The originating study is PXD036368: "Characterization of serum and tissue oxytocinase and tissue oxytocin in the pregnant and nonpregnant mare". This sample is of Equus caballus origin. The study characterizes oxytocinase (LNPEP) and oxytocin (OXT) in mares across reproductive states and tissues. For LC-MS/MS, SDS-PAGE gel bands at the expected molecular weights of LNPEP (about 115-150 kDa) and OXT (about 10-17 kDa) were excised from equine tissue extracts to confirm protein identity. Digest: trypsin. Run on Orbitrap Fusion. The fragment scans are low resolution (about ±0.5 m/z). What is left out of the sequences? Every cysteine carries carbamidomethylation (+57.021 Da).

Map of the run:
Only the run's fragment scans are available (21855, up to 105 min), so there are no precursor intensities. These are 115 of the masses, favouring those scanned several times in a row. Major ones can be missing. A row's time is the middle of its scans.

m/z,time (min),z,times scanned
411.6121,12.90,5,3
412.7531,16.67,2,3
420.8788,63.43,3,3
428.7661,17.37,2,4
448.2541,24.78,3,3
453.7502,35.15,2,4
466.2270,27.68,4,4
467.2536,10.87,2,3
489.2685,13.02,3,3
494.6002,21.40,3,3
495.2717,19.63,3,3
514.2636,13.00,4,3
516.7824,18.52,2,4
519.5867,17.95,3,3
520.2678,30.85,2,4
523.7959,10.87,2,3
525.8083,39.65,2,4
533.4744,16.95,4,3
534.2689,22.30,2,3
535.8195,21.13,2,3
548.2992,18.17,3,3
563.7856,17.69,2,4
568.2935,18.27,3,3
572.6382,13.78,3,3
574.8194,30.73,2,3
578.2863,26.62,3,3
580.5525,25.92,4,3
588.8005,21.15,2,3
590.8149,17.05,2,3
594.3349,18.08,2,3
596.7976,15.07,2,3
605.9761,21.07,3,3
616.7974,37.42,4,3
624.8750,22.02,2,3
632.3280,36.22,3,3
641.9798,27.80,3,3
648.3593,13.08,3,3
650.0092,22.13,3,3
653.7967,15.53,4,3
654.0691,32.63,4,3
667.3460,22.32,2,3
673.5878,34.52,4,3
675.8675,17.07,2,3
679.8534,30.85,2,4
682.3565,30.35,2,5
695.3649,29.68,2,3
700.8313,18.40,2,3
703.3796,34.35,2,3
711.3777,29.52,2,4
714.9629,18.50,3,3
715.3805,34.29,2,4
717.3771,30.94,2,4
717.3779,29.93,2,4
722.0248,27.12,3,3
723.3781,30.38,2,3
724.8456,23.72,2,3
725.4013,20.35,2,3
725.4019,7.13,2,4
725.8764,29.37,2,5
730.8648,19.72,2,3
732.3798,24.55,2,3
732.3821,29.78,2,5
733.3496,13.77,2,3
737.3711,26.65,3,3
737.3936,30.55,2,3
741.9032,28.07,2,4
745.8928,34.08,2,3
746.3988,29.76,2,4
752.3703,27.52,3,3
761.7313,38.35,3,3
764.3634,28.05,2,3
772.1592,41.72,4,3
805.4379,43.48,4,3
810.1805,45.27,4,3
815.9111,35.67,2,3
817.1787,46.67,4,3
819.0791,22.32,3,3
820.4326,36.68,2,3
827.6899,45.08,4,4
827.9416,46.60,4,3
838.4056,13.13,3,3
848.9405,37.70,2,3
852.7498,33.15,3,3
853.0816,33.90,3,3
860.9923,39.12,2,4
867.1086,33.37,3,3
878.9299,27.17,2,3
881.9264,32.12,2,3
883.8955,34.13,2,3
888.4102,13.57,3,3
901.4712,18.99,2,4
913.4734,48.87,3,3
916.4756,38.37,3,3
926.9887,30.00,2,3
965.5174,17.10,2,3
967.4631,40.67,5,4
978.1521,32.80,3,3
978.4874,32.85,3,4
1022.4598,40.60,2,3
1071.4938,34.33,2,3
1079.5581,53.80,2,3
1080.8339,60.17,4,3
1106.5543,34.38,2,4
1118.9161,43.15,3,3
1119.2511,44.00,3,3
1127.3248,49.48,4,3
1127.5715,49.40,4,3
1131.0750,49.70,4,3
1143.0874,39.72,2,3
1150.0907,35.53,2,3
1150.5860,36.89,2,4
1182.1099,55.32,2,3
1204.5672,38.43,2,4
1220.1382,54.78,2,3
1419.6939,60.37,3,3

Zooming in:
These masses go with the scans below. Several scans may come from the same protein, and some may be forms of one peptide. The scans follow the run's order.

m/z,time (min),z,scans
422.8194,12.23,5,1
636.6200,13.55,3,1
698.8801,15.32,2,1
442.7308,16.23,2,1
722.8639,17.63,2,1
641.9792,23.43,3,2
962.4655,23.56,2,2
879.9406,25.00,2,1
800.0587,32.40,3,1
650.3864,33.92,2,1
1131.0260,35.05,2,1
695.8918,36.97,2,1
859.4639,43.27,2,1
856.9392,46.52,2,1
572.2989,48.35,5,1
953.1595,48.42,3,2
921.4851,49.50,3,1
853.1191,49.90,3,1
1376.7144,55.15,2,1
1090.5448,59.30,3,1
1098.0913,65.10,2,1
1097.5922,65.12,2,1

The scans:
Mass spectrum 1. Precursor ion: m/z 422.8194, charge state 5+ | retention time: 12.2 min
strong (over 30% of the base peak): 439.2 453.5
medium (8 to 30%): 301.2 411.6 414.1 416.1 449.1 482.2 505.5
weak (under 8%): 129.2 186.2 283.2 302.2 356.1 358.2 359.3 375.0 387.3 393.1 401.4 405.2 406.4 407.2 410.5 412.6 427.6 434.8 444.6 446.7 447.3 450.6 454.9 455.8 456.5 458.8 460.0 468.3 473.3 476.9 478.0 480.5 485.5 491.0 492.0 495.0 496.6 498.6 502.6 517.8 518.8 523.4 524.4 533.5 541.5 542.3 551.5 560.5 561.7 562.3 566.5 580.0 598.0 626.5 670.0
Annotation: y8^2+ = 414.1, b4 = 416.1
Match: RDSGCPRAGAPSAAGTGLRPR
Confidence in the match: 90%
Next best: nothing close

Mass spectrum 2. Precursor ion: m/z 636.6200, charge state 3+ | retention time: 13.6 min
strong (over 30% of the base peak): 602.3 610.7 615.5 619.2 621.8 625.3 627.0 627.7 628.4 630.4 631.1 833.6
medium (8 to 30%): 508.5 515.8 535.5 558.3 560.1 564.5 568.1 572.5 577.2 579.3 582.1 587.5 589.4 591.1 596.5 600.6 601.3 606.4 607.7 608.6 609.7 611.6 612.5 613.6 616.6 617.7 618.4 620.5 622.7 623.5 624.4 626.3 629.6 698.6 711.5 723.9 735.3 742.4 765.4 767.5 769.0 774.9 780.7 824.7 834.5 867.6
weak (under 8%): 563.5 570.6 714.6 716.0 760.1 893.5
Annotation: y5 = 579.3, y7 +DA = 765.4, y12^2+ = 711.5, y13^2+ +D = 769.0, y14^2+ +E = 833.6, b7 = 893.5, b8^2+ +H = 515.8, b9^2+ +L = 572.5, y13-H2O^2+ = 760.1, b9-H2O^2+ = 563.5, y9^2+ or y4 = 508.5
Match: NKEDQYDHLDAADM(ox)VK
Confidence in the match: 99%
Next best: nothing close

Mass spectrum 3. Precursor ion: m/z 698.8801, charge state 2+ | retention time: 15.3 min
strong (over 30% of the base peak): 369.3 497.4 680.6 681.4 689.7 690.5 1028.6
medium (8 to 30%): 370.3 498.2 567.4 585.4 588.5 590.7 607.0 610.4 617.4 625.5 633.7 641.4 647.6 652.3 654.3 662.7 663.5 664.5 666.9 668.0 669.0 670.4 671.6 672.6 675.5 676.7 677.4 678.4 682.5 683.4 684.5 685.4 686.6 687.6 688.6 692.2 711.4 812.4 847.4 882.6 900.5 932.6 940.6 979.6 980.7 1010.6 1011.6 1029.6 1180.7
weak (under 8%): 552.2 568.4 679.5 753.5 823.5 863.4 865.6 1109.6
Annotation: y3 +PPR = 369.3, y4 +Q = 497.4, y5 +I = 610.4, y6 +T = 711.4, y7 +T = 812.4, y8 +Q = 940.6, y11^2+ +ASN = 607.0, b6 = 585.4, b9 +TTI = 900.5, b10 +Q = 1028.6, b6-H2O = 567.4, b9-H2O = 882.6, b10-H2O = 1010.6, precursor-H2O^2+ = 689.7, y3 iso1 = 370.3, y4 iso1 = 498.2, b10 iso1 = 1029.6
Match: LAASNQTTIQPPR
Confidence in the match: 99%
Next best: nothing close

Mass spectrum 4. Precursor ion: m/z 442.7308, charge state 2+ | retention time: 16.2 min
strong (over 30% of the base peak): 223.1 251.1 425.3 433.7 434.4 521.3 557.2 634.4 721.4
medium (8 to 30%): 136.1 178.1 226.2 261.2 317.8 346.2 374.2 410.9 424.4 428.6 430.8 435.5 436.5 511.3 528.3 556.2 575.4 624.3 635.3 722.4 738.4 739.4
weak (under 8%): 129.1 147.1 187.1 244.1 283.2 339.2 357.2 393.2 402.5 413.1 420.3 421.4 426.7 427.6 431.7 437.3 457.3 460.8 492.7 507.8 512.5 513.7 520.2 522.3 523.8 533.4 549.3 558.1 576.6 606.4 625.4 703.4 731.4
Annotation: y1 +K = 147.1, y2 +N = 261.2, y3 +I = 374.2, y4 +M(ox) = 521.3, y5 +I = 634.4, y5^2+ = 317.8, y6 +S = 721.4, b2 +YS = 251.1, b4 +IM(ox) = 511.3, b5 +I = 624.3, b6 +N = 738.4, y1-H2O = 129.1, y2-NH3 = 244.1, y3-NH3 = 357.2, y6-H2O = 703.4, b3-H2O = 346.2, b5-H2O = 606.4, a2 = 223.1, precursor-H2O^2+ = 433.7, b4 iso1 = 512.5, y4 iso1 = 522.3, b5 iso1 = 625.4, y5 iso1 = 635.3, y6 iso1 = 722.4
Match: YSIM(ox)INK
Confidence in the match: 50%
Next best: YSIM(ox)LNK, probability 50%
Mass alone cannot separate the I and L versions.

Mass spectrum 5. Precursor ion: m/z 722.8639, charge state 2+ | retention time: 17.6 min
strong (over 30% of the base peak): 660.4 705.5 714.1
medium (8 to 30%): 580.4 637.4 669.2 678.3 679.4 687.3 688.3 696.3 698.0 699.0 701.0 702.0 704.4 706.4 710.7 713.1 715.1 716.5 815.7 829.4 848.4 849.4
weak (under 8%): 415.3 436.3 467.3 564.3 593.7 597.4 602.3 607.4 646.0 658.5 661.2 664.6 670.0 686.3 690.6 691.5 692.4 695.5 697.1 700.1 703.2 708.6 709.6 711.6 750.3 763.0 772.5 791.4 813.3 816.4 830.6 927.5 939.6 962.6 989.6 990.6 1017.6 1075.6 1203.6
Annotation: y3 +ECK = 436.3, y4 +Q = 564.3, y5 +N = 678.3, y6 +L = 791.4, y7 +G = 848.4, y9 +NL = 1075.6, y10 +Q = 1203.6, y10^2+ = 602.3, b5 = 597.4, y5-H2O = 660.4, b4-NH3 = 467.3, b5-NH3 = 580.4, b6-NH3 = 637.4, precursor-H2O^2+ = 714.1, y7 iso1 = 849.4
Match: QIQNLGLNQECK
Confidence in the match: 99%
Next best: nothing close

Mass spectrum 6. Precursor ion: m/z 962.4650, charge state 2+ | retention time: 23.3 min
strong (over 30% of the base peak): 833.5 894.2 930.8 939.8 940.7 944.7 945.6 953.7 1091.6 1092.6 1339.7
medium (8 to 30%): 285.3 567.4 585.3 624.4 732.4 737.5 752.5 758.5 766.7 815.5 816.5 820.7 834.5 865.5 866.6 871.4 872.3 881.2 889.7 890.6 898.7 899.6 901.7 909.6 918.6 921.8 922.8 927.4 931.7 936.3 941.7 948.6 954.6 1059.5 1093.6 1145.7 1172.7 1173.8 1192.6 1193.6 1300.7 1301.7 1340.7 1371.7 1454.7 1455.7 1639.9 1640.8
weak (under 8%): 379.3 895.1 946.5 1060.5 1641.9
Annotation: y5 = 624.4, y6 +Q = 752.5, y7 +L = 865.5, y9 +PE = 1091.6, y10 +T = 1192.6, y11 +F = 1339.7, y12 +D = 1454.7, y14 +GK = 1639.9, y14^2+ = 820.7, y15^2+ +F = 894.2, b2 +HF = 285.3, b5 +GKD = 585.3, b6 +F = 732.4, b7 +T = 833.5, b9 +PE = 1059.5, b10 +L = 1172.7, b11 +Q = 1300.7, b12 +A = 1371.7, b5-H2O = 567.4, b7-H2O = 815.5, precursor-H2O^2+ = 953.7, b7 iso1 = 834.5, b9 iso1 = 1060.5, y9 iso1 = 1092.6, y10 iso1 = 1193.6, b11 iso1 = 1301.7, y11 iso1 = 1340.7, y12 iso1 = 1455.7, y14 iso1 = 1640.8
Match: HFGKDFTPELQAS(fo)YQK
Confidence in the match: 85%
Next best: nothing close

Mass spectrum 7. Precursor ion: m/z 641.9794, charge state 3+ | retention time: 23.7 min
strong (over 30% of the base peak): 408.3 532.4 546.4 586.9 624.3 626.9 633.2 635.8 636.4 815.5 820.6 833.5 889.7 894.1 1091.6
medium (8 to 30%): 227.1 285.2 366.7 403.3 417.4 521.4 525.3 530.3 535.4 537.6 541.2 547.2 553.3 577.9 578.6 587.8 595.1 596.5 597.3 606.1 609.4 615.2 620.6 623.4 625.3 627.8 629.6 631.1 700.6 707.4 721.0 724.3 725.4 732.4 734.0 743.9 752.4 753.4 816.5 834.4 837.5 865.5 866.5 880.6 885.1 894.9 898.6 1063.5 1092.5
The same neutral mass as scan 6, in a different charge state and at about the same time. Shared peaks include scan 6's b6, b7, y5, y6, y7, y9, y14^2+ and y15^2+.
Annotation: y4 = 553.3, y5 +A = 624.3, y6 +Q = 752.4, y7 +L = 865.5, y9 +PE = 1091.6, y9^2+ = 546.4, y14^2+ = 820.6, y15^2+ +F = 894.1, b2 +HF = 285.2, b6 = 732.4, b6^2+ = 366.7, b7 +T = 833.5, b7^2+ = 417.4, b9^2+ +PE = 530.3, b10^2+ +L = 586.9, b13^2+ +QAS(fo) = 743.9, b15^2+ +YQ = 889.7, b7-H2O = 815.5, b9-H2O^2+ = 521.4, b10-H2O^2+ = 577.9, b15-H2O^2+ = 880.6, precursor-H2O^3+ = 636.4, y5 iso1 = 625.3, y6 iso1 = 753.4, b7-H2O iso1 = 816.5, b7 iso1 = 834.4, y7 iso1 = 866.5, y9 iso1 = 1092.5
Match: HFGKDFTPELQAS(fo)YQK
Confidence in the match: 85%
Next best: nothing close

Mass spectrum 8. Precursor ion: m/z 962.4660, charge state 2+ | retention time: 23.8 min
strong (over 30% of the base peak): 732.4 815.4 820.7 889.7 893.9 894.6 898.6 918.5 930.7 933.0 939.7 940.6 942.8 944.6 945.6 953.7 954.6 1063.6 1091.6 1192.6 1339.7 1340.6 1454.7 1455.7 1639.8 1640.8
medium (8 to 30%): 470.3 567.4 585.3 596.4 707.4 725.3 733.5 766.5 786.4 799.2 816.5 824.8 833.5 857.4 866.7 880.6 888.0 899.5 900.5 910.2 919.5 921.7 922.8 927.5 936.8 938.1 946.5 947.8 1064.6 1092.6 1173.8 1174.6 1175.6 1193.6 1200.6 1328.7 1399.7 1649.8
Annotation: none made
Match: not identified

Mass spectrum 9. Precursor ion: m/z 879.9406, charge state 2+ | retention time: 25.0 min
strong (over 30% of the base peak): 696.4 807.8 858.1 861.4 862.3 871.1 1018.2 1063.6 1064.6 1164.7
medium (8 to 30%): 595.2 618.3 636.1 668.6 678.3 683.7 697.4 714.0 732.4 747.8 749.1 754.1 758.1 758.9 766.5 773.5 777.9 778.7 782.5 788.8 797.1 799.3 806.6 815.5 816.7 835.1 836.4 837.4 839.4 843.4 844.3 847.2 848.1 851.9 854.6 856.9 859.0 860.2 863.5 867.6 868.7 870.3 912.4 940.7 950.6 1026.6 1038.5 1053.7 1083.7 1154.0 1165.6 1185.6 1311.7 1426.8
Annotation: y9 = 1063.6, y10 +T = 1164.7, y11 +F = 1311.7, y12 +D = 1426.8, y12^2+ = 714.0, y13^2+ +K = 777.9, y14^2+ +G = 806.6, b5 = 595.2, b6 +T = 696.4, b6-H2O = 678.3, precursor-H2O^2+ = 871.1, b6 iso1 = 697.4, y9 iso1 = 1064.6, y10 iso1 = 1165.6
Match: FGKDFTPELQASYQK
Confidence in the match: 99%
Next best: nothing close

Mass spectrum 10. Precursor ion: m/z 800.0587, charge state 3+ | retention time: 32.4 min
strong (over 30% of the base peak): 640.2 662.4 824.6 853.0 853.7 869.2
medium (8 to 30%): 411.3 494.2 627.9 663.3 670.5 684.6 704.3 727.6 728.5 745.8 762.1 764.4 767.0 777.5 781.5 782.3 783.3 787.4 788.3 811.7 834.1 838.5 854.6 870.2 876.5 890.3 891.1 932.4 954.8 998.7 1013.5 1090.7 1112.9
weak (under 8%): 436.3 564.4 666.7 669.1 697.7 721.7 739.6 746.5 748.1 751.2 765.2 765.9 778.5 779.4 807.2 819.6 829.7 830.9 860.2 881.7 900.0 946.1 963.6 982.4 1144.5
Annotation: y3 +NFR = 436.3, y5 +PE = 662.4, y6 +D = 777.5, y7 +V = 876.5, y8 +H = 1013.5, y13^2+ = 834.1, y15^2+ +EL = 954.8, y16^2+ +S = 998.7, y18^2+ +AL = 1090.7, y18^3+ = 727.6, b10 = 1144.5, b13^2+ +KLH = 762.1, b14^2+ +V = 811.7, b15^2+ +D = 869.2, b19^2+ = 1112.9, y10^2+ or b11-H2O^2+ = 627.9, y5 iso1 = 663.3, y6 iso1 = 778.5
Match: FAALSELHCDKLHVDPENFR
Confidence in the match: 99%
Next best: nothing close

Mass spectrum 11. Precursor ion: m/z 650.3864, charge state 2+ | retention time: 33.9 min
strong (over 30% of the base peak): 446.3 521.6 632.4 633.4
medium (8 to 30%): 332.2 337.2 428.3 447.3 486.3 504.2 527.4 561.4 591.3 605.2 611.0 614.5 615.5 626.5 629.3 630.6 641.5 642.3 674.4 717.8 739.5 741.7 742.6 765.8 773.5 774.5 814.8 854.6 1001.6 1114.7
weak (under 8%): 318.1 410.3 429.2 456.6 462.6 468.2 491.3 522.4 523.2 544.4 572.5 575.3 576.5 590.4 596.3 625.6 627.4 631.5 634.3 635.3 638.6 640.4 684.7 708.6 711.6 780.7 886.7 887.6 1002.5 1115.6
Annotation: y4 = 446.3, y5 +D = 561.4, y6 +I = 674.4, y7 +V = 773.5, y8 +I = 886.7, y9 +D = 1001.6, y10 +I = 1114.7, b5 = 527.4, b6 +V = 626.5, b7 +I = 739.5, b8 +D = 854.6, y4-H2O = 428.3, y5-NH3 = 544.4, precursor-H2O^2+ = 641.5, y4 iso1 = 447.3, y7 iso1 = 774.5, y9 iso1 = 1002.5, y10 iso1 = 1115.6
Match: GKIDIVIDALSR
Confidence in the match: 99%
Next best: nothing close

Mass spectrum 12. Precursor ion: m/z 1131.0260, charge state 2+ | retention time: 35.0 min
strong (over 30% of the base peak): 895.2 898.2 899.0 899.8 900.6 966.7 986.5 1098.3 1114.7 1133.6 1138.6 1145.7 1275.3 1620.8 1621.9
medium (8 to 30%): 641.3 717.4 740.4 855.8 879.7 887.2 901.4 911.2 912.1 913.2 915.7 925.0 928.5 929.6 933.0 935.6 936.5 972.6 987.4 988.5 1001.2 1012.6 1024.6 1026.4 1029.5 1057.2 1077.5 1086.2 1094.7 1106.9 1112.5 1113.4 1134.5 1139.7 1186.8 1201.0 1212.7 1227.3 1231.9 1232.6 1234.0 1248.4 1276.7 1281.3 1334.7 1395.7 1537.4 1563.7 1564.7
Annotation: y8 = 717.4, y10 +PD = 929.6, y11 +G = 986.5, y12 +F = 1133.6, y13 +V = 1232.6, y14 +Y = 1395.7, y16 +PA = 1563.7, y17 +G = 1620.8, y20^2+ +PDV = 966.7, b6 = 641.3, b10 = 1029.5, y11 iso1 = 987.4, y12 iso1 = 1134.5, y16 iso1 = 1564.7, y17 iso1 = 1621.9
Match: VDDPDVGPAYVFGPDASGGQAAR
Confidence in the match: 90%
Next best: nothing close

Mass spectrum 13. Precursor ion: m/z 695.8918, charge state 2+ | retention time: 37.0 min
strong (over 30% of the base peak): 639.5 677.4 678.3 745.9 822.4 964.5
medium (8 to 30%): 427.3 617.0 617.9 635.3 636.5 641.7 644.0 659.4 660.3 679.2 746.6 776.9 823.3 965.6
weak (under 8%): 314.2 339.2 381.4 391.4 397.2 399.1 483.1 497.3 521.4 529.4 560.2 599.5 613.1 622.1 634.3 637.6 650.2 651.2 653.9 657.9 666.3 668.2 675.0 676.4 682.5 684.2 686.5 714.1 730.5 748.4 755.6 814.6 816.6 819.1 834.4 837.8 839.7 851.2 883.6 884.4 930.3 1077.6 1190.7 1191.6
Annotation: y5 = 560.2, y8 +PCF = 964.5, y9 +I = 1077.6, y10 +I = 1190.7, b3 +TVI = 314.2, b4 +I = 427.3, y11-H2O^2+ = 636.5, b6-H2O = 666.3, y8 iso1 = 965.6, y10 iso1 = 1191.6
Match: TVIIPCFVTNVK
Confidence in the match: 65%
Next best: nothing close

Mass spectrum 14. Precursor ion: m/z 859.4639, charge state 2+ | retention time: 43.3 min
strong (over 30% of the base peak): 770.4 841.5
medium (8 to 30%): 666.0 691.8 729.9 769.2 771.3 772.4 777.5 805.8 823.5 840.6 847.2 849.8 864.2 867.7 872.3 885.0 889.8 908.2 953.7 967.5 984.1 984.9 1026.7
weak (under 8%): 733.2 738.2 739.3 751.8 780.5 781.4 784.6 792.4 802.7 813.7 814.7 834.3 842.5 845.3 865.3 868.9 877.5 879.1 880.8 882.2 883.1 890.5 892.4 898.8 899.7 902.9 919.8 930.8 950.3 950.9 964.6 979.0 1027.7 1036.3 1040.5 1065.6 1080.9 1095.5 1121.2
Annotation: y7 = 847.2, b7 = 770.4, b9-NH3 = 967.5, b7 iso1 = 771.3
Match: TVAKLEKTIDDLEDK
Confidence in the match: 45%
Next best: nothing close

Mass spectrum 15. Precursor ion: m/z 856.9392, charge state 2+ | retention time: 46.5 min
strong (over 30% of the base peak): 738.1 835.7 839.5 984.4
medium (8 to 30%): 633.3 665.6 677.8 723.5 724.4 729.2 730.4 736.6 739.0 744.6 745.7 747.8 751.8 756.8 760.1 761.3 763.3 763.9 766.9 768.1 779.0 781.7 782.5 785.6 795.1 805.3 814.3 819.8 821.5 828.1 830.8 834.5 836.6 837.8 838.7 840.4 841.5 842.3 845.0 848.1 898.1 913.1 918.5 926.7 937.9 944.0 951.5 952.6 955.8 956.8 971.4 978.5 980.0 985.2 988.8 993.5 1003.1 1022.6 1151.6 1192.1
Annotation: y7 = 723.5, y9 +VE = 951.5, y11 +TV = 1151.6, precursor-H2O^2+ = 848.1
Match: EGYVLTVVEGTVGDFK
Confidence in the match: 90%
Next best: nothing close

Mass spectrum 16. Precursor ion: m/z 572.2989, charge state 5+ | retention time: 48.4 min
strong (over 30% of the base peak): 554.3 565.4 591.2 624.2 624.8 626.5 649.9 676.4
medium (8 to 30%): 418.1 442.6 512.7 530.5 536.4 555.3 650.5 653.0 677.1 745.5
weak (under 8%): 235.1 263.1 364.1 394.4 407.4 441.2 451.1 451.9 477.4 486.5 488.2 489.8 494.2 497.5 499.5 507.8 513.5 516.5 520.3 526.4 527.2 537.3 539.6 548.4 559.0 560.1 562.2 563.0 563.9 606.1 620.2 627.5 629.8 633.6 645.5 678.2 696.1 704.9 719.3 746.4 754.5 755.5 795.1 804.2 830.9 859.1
Annotation: y9^2+ = 512.7, y11^2+ +GV = 591.2, y12^2+ +A = 626.5, y17^3+ = 624.2, y18^3+ +S = 653.0, b2 +DF = 263.1, b3 +T = 364.1, b13-H2O^2+ = 745.5, a2 = 235.1, y13^2+ or y19^3+ = 676.4
Match: DFTPELQASYQKVVAGVANALAHKYH
Confidence in the match: 99%
Next best: nothing close

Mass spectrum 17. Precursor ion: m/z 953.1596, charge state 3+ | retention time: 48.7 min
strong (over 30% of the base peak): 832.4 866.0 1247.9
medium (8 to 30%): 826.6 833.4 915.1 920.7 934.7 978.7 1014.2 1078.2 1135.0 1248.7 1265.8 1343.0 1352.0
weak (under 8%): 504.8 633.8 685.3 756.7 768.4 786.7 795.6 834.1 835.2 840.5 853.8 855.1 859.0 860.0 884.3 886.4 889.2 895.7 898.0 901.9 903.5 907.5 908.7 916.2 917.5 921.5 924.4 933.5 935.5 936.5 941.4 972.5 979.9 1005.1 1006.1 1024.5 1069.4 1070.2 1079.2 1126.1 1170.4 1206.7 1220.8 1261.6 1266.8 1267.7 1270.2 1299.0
Annotation: y6 = 768.4, y9 +ANA = 1024.5, y18^2+ = 978.7, y19^2+ +A = 1014.2, y20^2+ +Q = 1078.2, y21^2+ +L = 1135.0, y23^2+ +PE = 1247.9, y23^3+ = 832.4, y24^3+ +T = 866.0, y25^3+ +F = 915.1, b17^2+ = 917.5, b24^2+ = 1270.2, b25^2+ +Y = 1352.0, b6-H2O = 685.3
Match: DFTPELQASYQKVVAGVANALAHKYH
Confidence in the match: 90%
Next best: nothing close

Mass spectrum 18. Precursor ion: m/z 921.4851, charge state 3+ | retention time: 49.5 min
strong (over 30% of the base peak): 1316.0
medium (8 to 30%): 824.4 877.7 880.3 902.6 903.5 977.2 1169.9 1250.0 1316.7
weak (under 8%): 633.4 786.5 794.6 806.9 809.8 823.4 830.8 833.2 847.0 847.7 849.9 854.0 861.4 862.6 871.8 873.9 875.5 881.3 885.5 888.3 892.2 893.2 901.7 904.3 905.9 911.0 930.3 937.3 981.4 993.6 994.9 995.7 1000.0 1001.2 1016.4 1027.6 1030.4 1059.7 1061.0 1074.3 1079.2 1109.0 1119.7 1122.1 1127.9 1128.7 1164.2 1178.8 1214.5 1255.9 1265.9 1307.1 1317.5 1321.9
Annotation: none made
Match: no peptide assigned

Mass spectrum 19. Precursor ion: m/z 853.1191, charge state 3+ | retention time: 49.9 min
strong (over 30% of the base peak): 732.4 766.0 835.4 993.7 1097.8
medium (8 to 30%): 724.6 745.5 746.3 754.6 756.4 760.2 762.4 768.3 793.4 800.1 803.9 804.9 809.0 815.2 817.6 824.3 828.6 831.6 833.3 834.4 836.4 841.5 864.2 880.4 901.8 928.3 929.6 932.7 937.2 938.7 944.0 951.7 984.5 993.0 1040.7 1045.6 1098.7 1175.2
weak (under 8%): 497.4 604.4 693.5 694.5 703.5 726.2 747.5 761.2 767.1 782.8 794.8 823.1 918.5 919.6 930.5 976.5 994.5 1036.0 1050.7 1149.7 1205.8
Against scan 17, the neutral mass is about 300.12 Da lighter. Moved by the same mass, divided by the ion's charge: that scan's y9 to 724.6 (y7 here), y18^2+ to 828.6 (y16^2+ here), y19^2+ to 864.2 (y17^2+ here), y20^2+ to 928.3 (y18^2+ here), y21^2+ to 984.5 (y19^2+ here).
Annotation: y7 = 724.6, y9 +GV = 880.4, y10 +A = 951.7, y11 +V = 1050.7, y12 +V = 1149.7, y16^2+ = 828.6, y17^2+ +A = 864.2, y18^2+ +Q = 928.3, y19^2+ +L = 984.5, y21^2+ +PE = 1097.8, y21^3+ = 732.4, y22^3+ +T = 766.0, b13^2+ = 754.6, b14^2+ +V = 803.9, b20^2+ = 1045.6, b13-H2O^2+ = 745.5
Match: DFTPELQASYQKVVAGVANALAHK
Confidence in the match: 99%
Next best: nothing close

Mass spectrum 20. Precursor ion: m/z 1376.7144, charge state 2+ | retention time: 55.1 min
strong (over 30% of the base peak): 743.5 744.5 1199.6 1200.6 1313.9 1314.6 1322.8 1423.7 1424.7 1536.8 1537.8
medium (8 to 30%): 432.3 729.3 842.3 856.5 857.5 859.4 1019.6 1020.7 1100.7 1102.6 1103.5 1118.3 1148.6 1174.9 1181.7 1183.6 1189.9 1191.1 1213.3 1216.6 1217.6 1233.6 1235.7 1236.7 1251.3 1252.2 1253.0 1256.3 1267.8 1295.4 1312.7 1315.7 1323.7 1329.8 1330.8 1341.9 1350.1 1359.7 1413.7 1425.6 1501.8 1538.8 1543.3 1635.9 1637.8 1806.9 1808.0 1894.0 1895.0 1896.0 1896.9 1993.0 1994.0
Annotation: y3 +WVK = 432.3, y6 +PTL = 743.5, y7 +L = 856.5, y8 +Y = 1019.6, y9 +E = 1148.6, y10 +S = 1235.7, y11 +S = 1322.8, y12 +T = 1423.7, y13 +I = 1536.8, y14 +V = 1635.9, y16 +GN = 1806.9, y17 +S = 1894.0, y22^2+ = 1256.3, b7 = 859.4, b11 = 1216.6, b12 +I = 1329.8, b6-NH3 = 729.3, b7-NH3 = 842.3, b13-NH3 = 1413.7, b18-NH3 = 1993.0, b11-NH3 or y21^2+ = 1199.6, b12-NH3 or y23^2+ = 1312.7, y6 iso1 = 744.5, y7 iso1 = 857.5, y8 iso1 = 1020.7, b11 iso1 = 1217.6, y10 iso1 = 1236.7, y11 iso1 = 1323.7, b12 iso1 = 1330.8, y12 iso1 = 1424.7, y13 iso1 = 1537.8, y16 iso1 = 1808.0, y17 iso1 = 1895.0, b18-NH3 iso1 = 1994.0
Match: QINQFDLSGNVITSSEYLPTLWVK
Confidence in the match: 99%
Next best: nothing close

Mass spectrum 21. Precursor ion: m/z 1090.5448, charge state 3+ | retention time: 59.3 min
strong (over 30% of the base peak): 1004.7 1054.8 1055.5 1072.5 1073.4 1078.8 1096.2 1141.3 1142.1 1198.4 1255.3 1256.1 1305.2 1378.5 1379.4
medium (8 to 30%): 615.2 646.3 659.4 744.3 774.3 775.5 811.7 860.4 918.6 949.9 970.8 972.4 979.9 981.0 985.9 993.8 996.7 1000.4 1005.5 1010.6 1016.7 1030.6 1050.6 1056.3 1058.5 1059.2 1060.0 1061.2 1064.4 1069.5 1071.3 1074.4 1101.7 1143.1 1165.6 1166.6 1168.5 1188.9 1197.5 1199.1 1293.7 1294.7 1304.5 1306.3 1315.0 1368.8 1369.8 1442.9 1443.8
Annotation: y6 = 646.3, y7 +Q = 774.3, y9 +YL = 1050.6, y10 +D = 1165.6, y11 +Q = 1293.7, y16^2+ = 918.6, y18^2+ +GD = 1004.7, y19^2+ +T = 1055.5, y21^2+ +TA = 1141.3, y22^2+ +I = 1197.5, y23^2+ +D = 1255.3, y25^2+ +FV = 1378.5, y26^2+ +E = 1442.9, b15^2+ = 775.5, b9-NH3 = 972.4, b10-H2O = 1072.5, b21-H2O^2+ = 1101.7, y10 iso1 = 1166.6, y11 iso1 = 1294.7
Match: QGSLEFVDITATGDDVSKIQDYLQELTGAR
Confidence in the match: 99%
Next best: nothing close

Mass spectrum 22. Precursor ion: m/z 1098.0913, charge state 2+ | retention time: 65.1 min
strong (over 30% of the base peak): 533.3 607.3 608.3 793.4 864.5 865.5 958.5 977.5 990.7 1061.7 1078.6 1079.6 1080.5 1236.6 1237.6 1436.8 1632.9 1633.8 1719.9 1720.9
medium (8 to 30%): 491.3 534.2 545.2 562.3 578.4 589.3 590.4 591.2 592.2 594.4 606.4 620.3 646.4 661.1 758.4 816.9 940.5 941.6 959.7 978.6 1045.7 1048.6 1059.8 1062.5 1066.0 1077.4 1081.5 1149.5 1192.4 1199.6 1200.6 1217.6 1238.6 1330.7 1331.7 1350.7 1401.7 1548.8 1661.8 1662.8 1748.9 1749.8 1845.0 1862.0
Annotation: y5 = 533.3, y6 +L = 646.4, y7 +M(ox) = 793.4, y8 +A = 864.5, y9 +L = 977.5, y10 +A = 1048.6, y11 +T = 1149.5, y12 +S = 1236.6, y14 +SI = 1436.8, y16 +PV = 1632.9, y16^2+ = 816.9, y17 +S = 1719.9, y19^2+ +FI = 990.7, b5 = 562.3, b7 +PV = 758.4, b9 +SI = 958.5, b10 +S = 1045.7, b12 +TA = 1217.6, b13 +L = 1330.7, b14 +A = 1401.7, b15 +M(ox) = 1548.8, b16 +L = 1661.8, b17 +S = 1748.9, b18 +L = 1862.0, y13-H2O = 1331.7, b5-NH3 = 545.2, b9-H2O = 940.5, b12-H2O = 1199.6, y5 iso1 = 534.2, y8 iso1 = 865.5, b9 iso1 = 959.7, y9 iso1 = 978.6, b12-H2O iso1 = 1200.6, y12 iso1 = 1237.6, y16 iso1 = 1633.8, b16 iso1 = 1662.8, b17 iso1 = 1749.8
Match: DVFISPVSISTALAM(ox)LSLGTR picked at isotope +1
Confidence in the match: 99%
Next best: nothing close

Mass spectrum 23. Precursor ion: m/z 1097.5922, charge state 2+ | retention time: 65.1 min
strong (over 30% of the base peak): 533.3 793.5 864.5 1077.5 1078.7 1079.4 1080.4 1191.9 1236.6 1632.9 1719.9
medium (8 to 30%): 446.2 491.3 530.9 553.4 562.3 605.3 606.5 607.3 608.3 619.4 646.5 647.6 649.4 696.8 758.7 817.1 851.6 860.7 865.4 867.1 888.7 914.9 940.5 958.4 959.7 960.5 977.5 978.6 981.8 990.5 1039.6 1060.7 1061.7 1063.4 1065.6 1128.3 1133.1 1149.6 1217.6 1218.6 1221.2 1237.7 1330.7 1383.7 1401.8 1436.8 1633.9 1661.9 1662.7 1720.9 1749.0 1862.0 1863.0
Annotation: y4 = 446.2, y5 +S = 533.3, y6 +L = 646.5, y7 +M(ox) = 793.5, y8 +A = 864.5, y9 +L = 977.5, y11 +TA = 1149.6, y12 +S = 1236.6, y14 +SI = 1436.8, y16 +PV = 1632.9, y16^2+ = 817.1, y17 +S = 1719.9, y17^2+ = 860.7, y19^2+ +FI = 990.5, b5 = 562.3, b9 = 958.4, b12 +STA = 1217.6, b13 +L = 1330.7, b14 +A = 1401.8, b16 +M(ox)L = 1661.9, b17 +S = 1749.0, b18 +L = 1862.0, y9-NH3 = 960.5, y17-H2O^2+ = 851.6, b9-H2O = 940.5, b14-H2O = 1383.7, y8 iso1 = 865.4, y9 iso1 = 978.6, b12 iso1 = 1218.6, y12 iso1 = 1237.7, y16 iso1 = 1633.9, y17 iso1 = 1720.9, b18 iso1 = 1863.0
Match: DVFISPVSISTALAM(ox)LSLGTR
Confidence in the match: 98%
Next best: nothing close

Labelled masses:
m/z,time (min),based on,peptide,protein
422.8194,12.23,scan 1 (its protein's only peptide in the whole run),RDSGCPRAGAPSAAGTGLRPR,WW-binding domain-containing protein (A0A9L0SZ85) (rests on one peptide)
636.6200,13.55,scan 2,NKEDQYDHLDAADM(ox)VK,HSPA4
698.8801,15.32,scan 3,LAASNQTTIQPPR,CD47
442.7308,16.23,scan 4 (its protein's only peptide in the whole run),YSIM(ox)INK (I or L uncertain),NDUFA3 (rests on one peptide)
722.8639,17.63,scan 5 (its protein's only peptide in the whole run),QIQNLGLNQECK,ITGAM (rests on one peptide)
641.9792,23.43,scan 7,HFGKDFTPELQAS(fo)YQK,HBB (or a close relative)
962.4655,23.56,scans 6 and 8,HFGKDFTPELQAS(fo)YQK,HBB (or a close relative)
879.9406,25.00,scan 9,FGKDFTPELQASYQK,HBB (or a close relative)
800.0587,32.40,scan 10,FAALSELHCDKLHVDPENFR,HBB (or a close relative)
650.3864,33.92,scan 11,GKIDIVIDALSR,SERPINA6
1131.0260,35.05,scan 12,VDDPDVGPAYVFGPDASGGQAAR,COL18A1
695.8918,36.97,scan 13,TVIIPCFVTNVK (uncertain),"CD47, if the peptide is right"
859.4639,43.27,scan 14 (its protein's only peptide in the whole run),TVAKLEKTIDDLEDK (only a guess),"TPM4, if the peptide is right (rests on one peptide)"
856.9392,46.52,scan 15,EGYVLTVVEGTVGDFK,Prealbumin-like fold domain-containing protein (A0A3Q2HBL8)
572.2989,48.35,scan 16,DFTPELQASYQKVVAGVANALAHKYH,HBB (or a close relative)
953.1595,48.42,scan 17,DFTPELQASYQKVVAGVANALAHKYH,HBB (or a close relative)
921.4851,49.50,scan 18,unknown,-
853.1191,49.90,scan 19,DFTPELQASYQKVVAGVANALAHK,HBB (or a close relative)
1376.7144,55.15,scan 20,QINQFDLSGNVITSSEYLPTLWVK,Prealbumin-like fold domain-containing protein (A0A3Q2HBL8)
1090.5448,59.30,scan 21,QGSLEFVDITATGDDVSKIQDYLQELTGAR,GLRX
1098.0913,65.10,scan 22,DVFISPVSISTALAM(ox)LSLGTR picked at isotope +1,SERPINA6
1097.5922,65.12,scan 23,DVFISPVSISTALAM(ox)LSLGTR,SERPINA6

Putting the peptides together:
- Scans 6, 7, 9, 10, 16, 17 and 19: 5 peptides of Hemoglobin subunit beta (HBB, P02062). These scans cover residues 85-104 and 117-146 of its 146 residues.
- Scans 11, 22 and 23: 2 peptides of Corticosteroid-binding globulin (SERPINA6, F7DRS2). These scans cover residues 61-81 and 270-281 of its 406 residues.
- Scans 15 and 20: 2 peptides of Prealbumin-like fold domain-containing protein (LOC100053583, A0A3Q2HBL8). These scans cover residues 901-916 and 1098-1121 of its 1267 residues.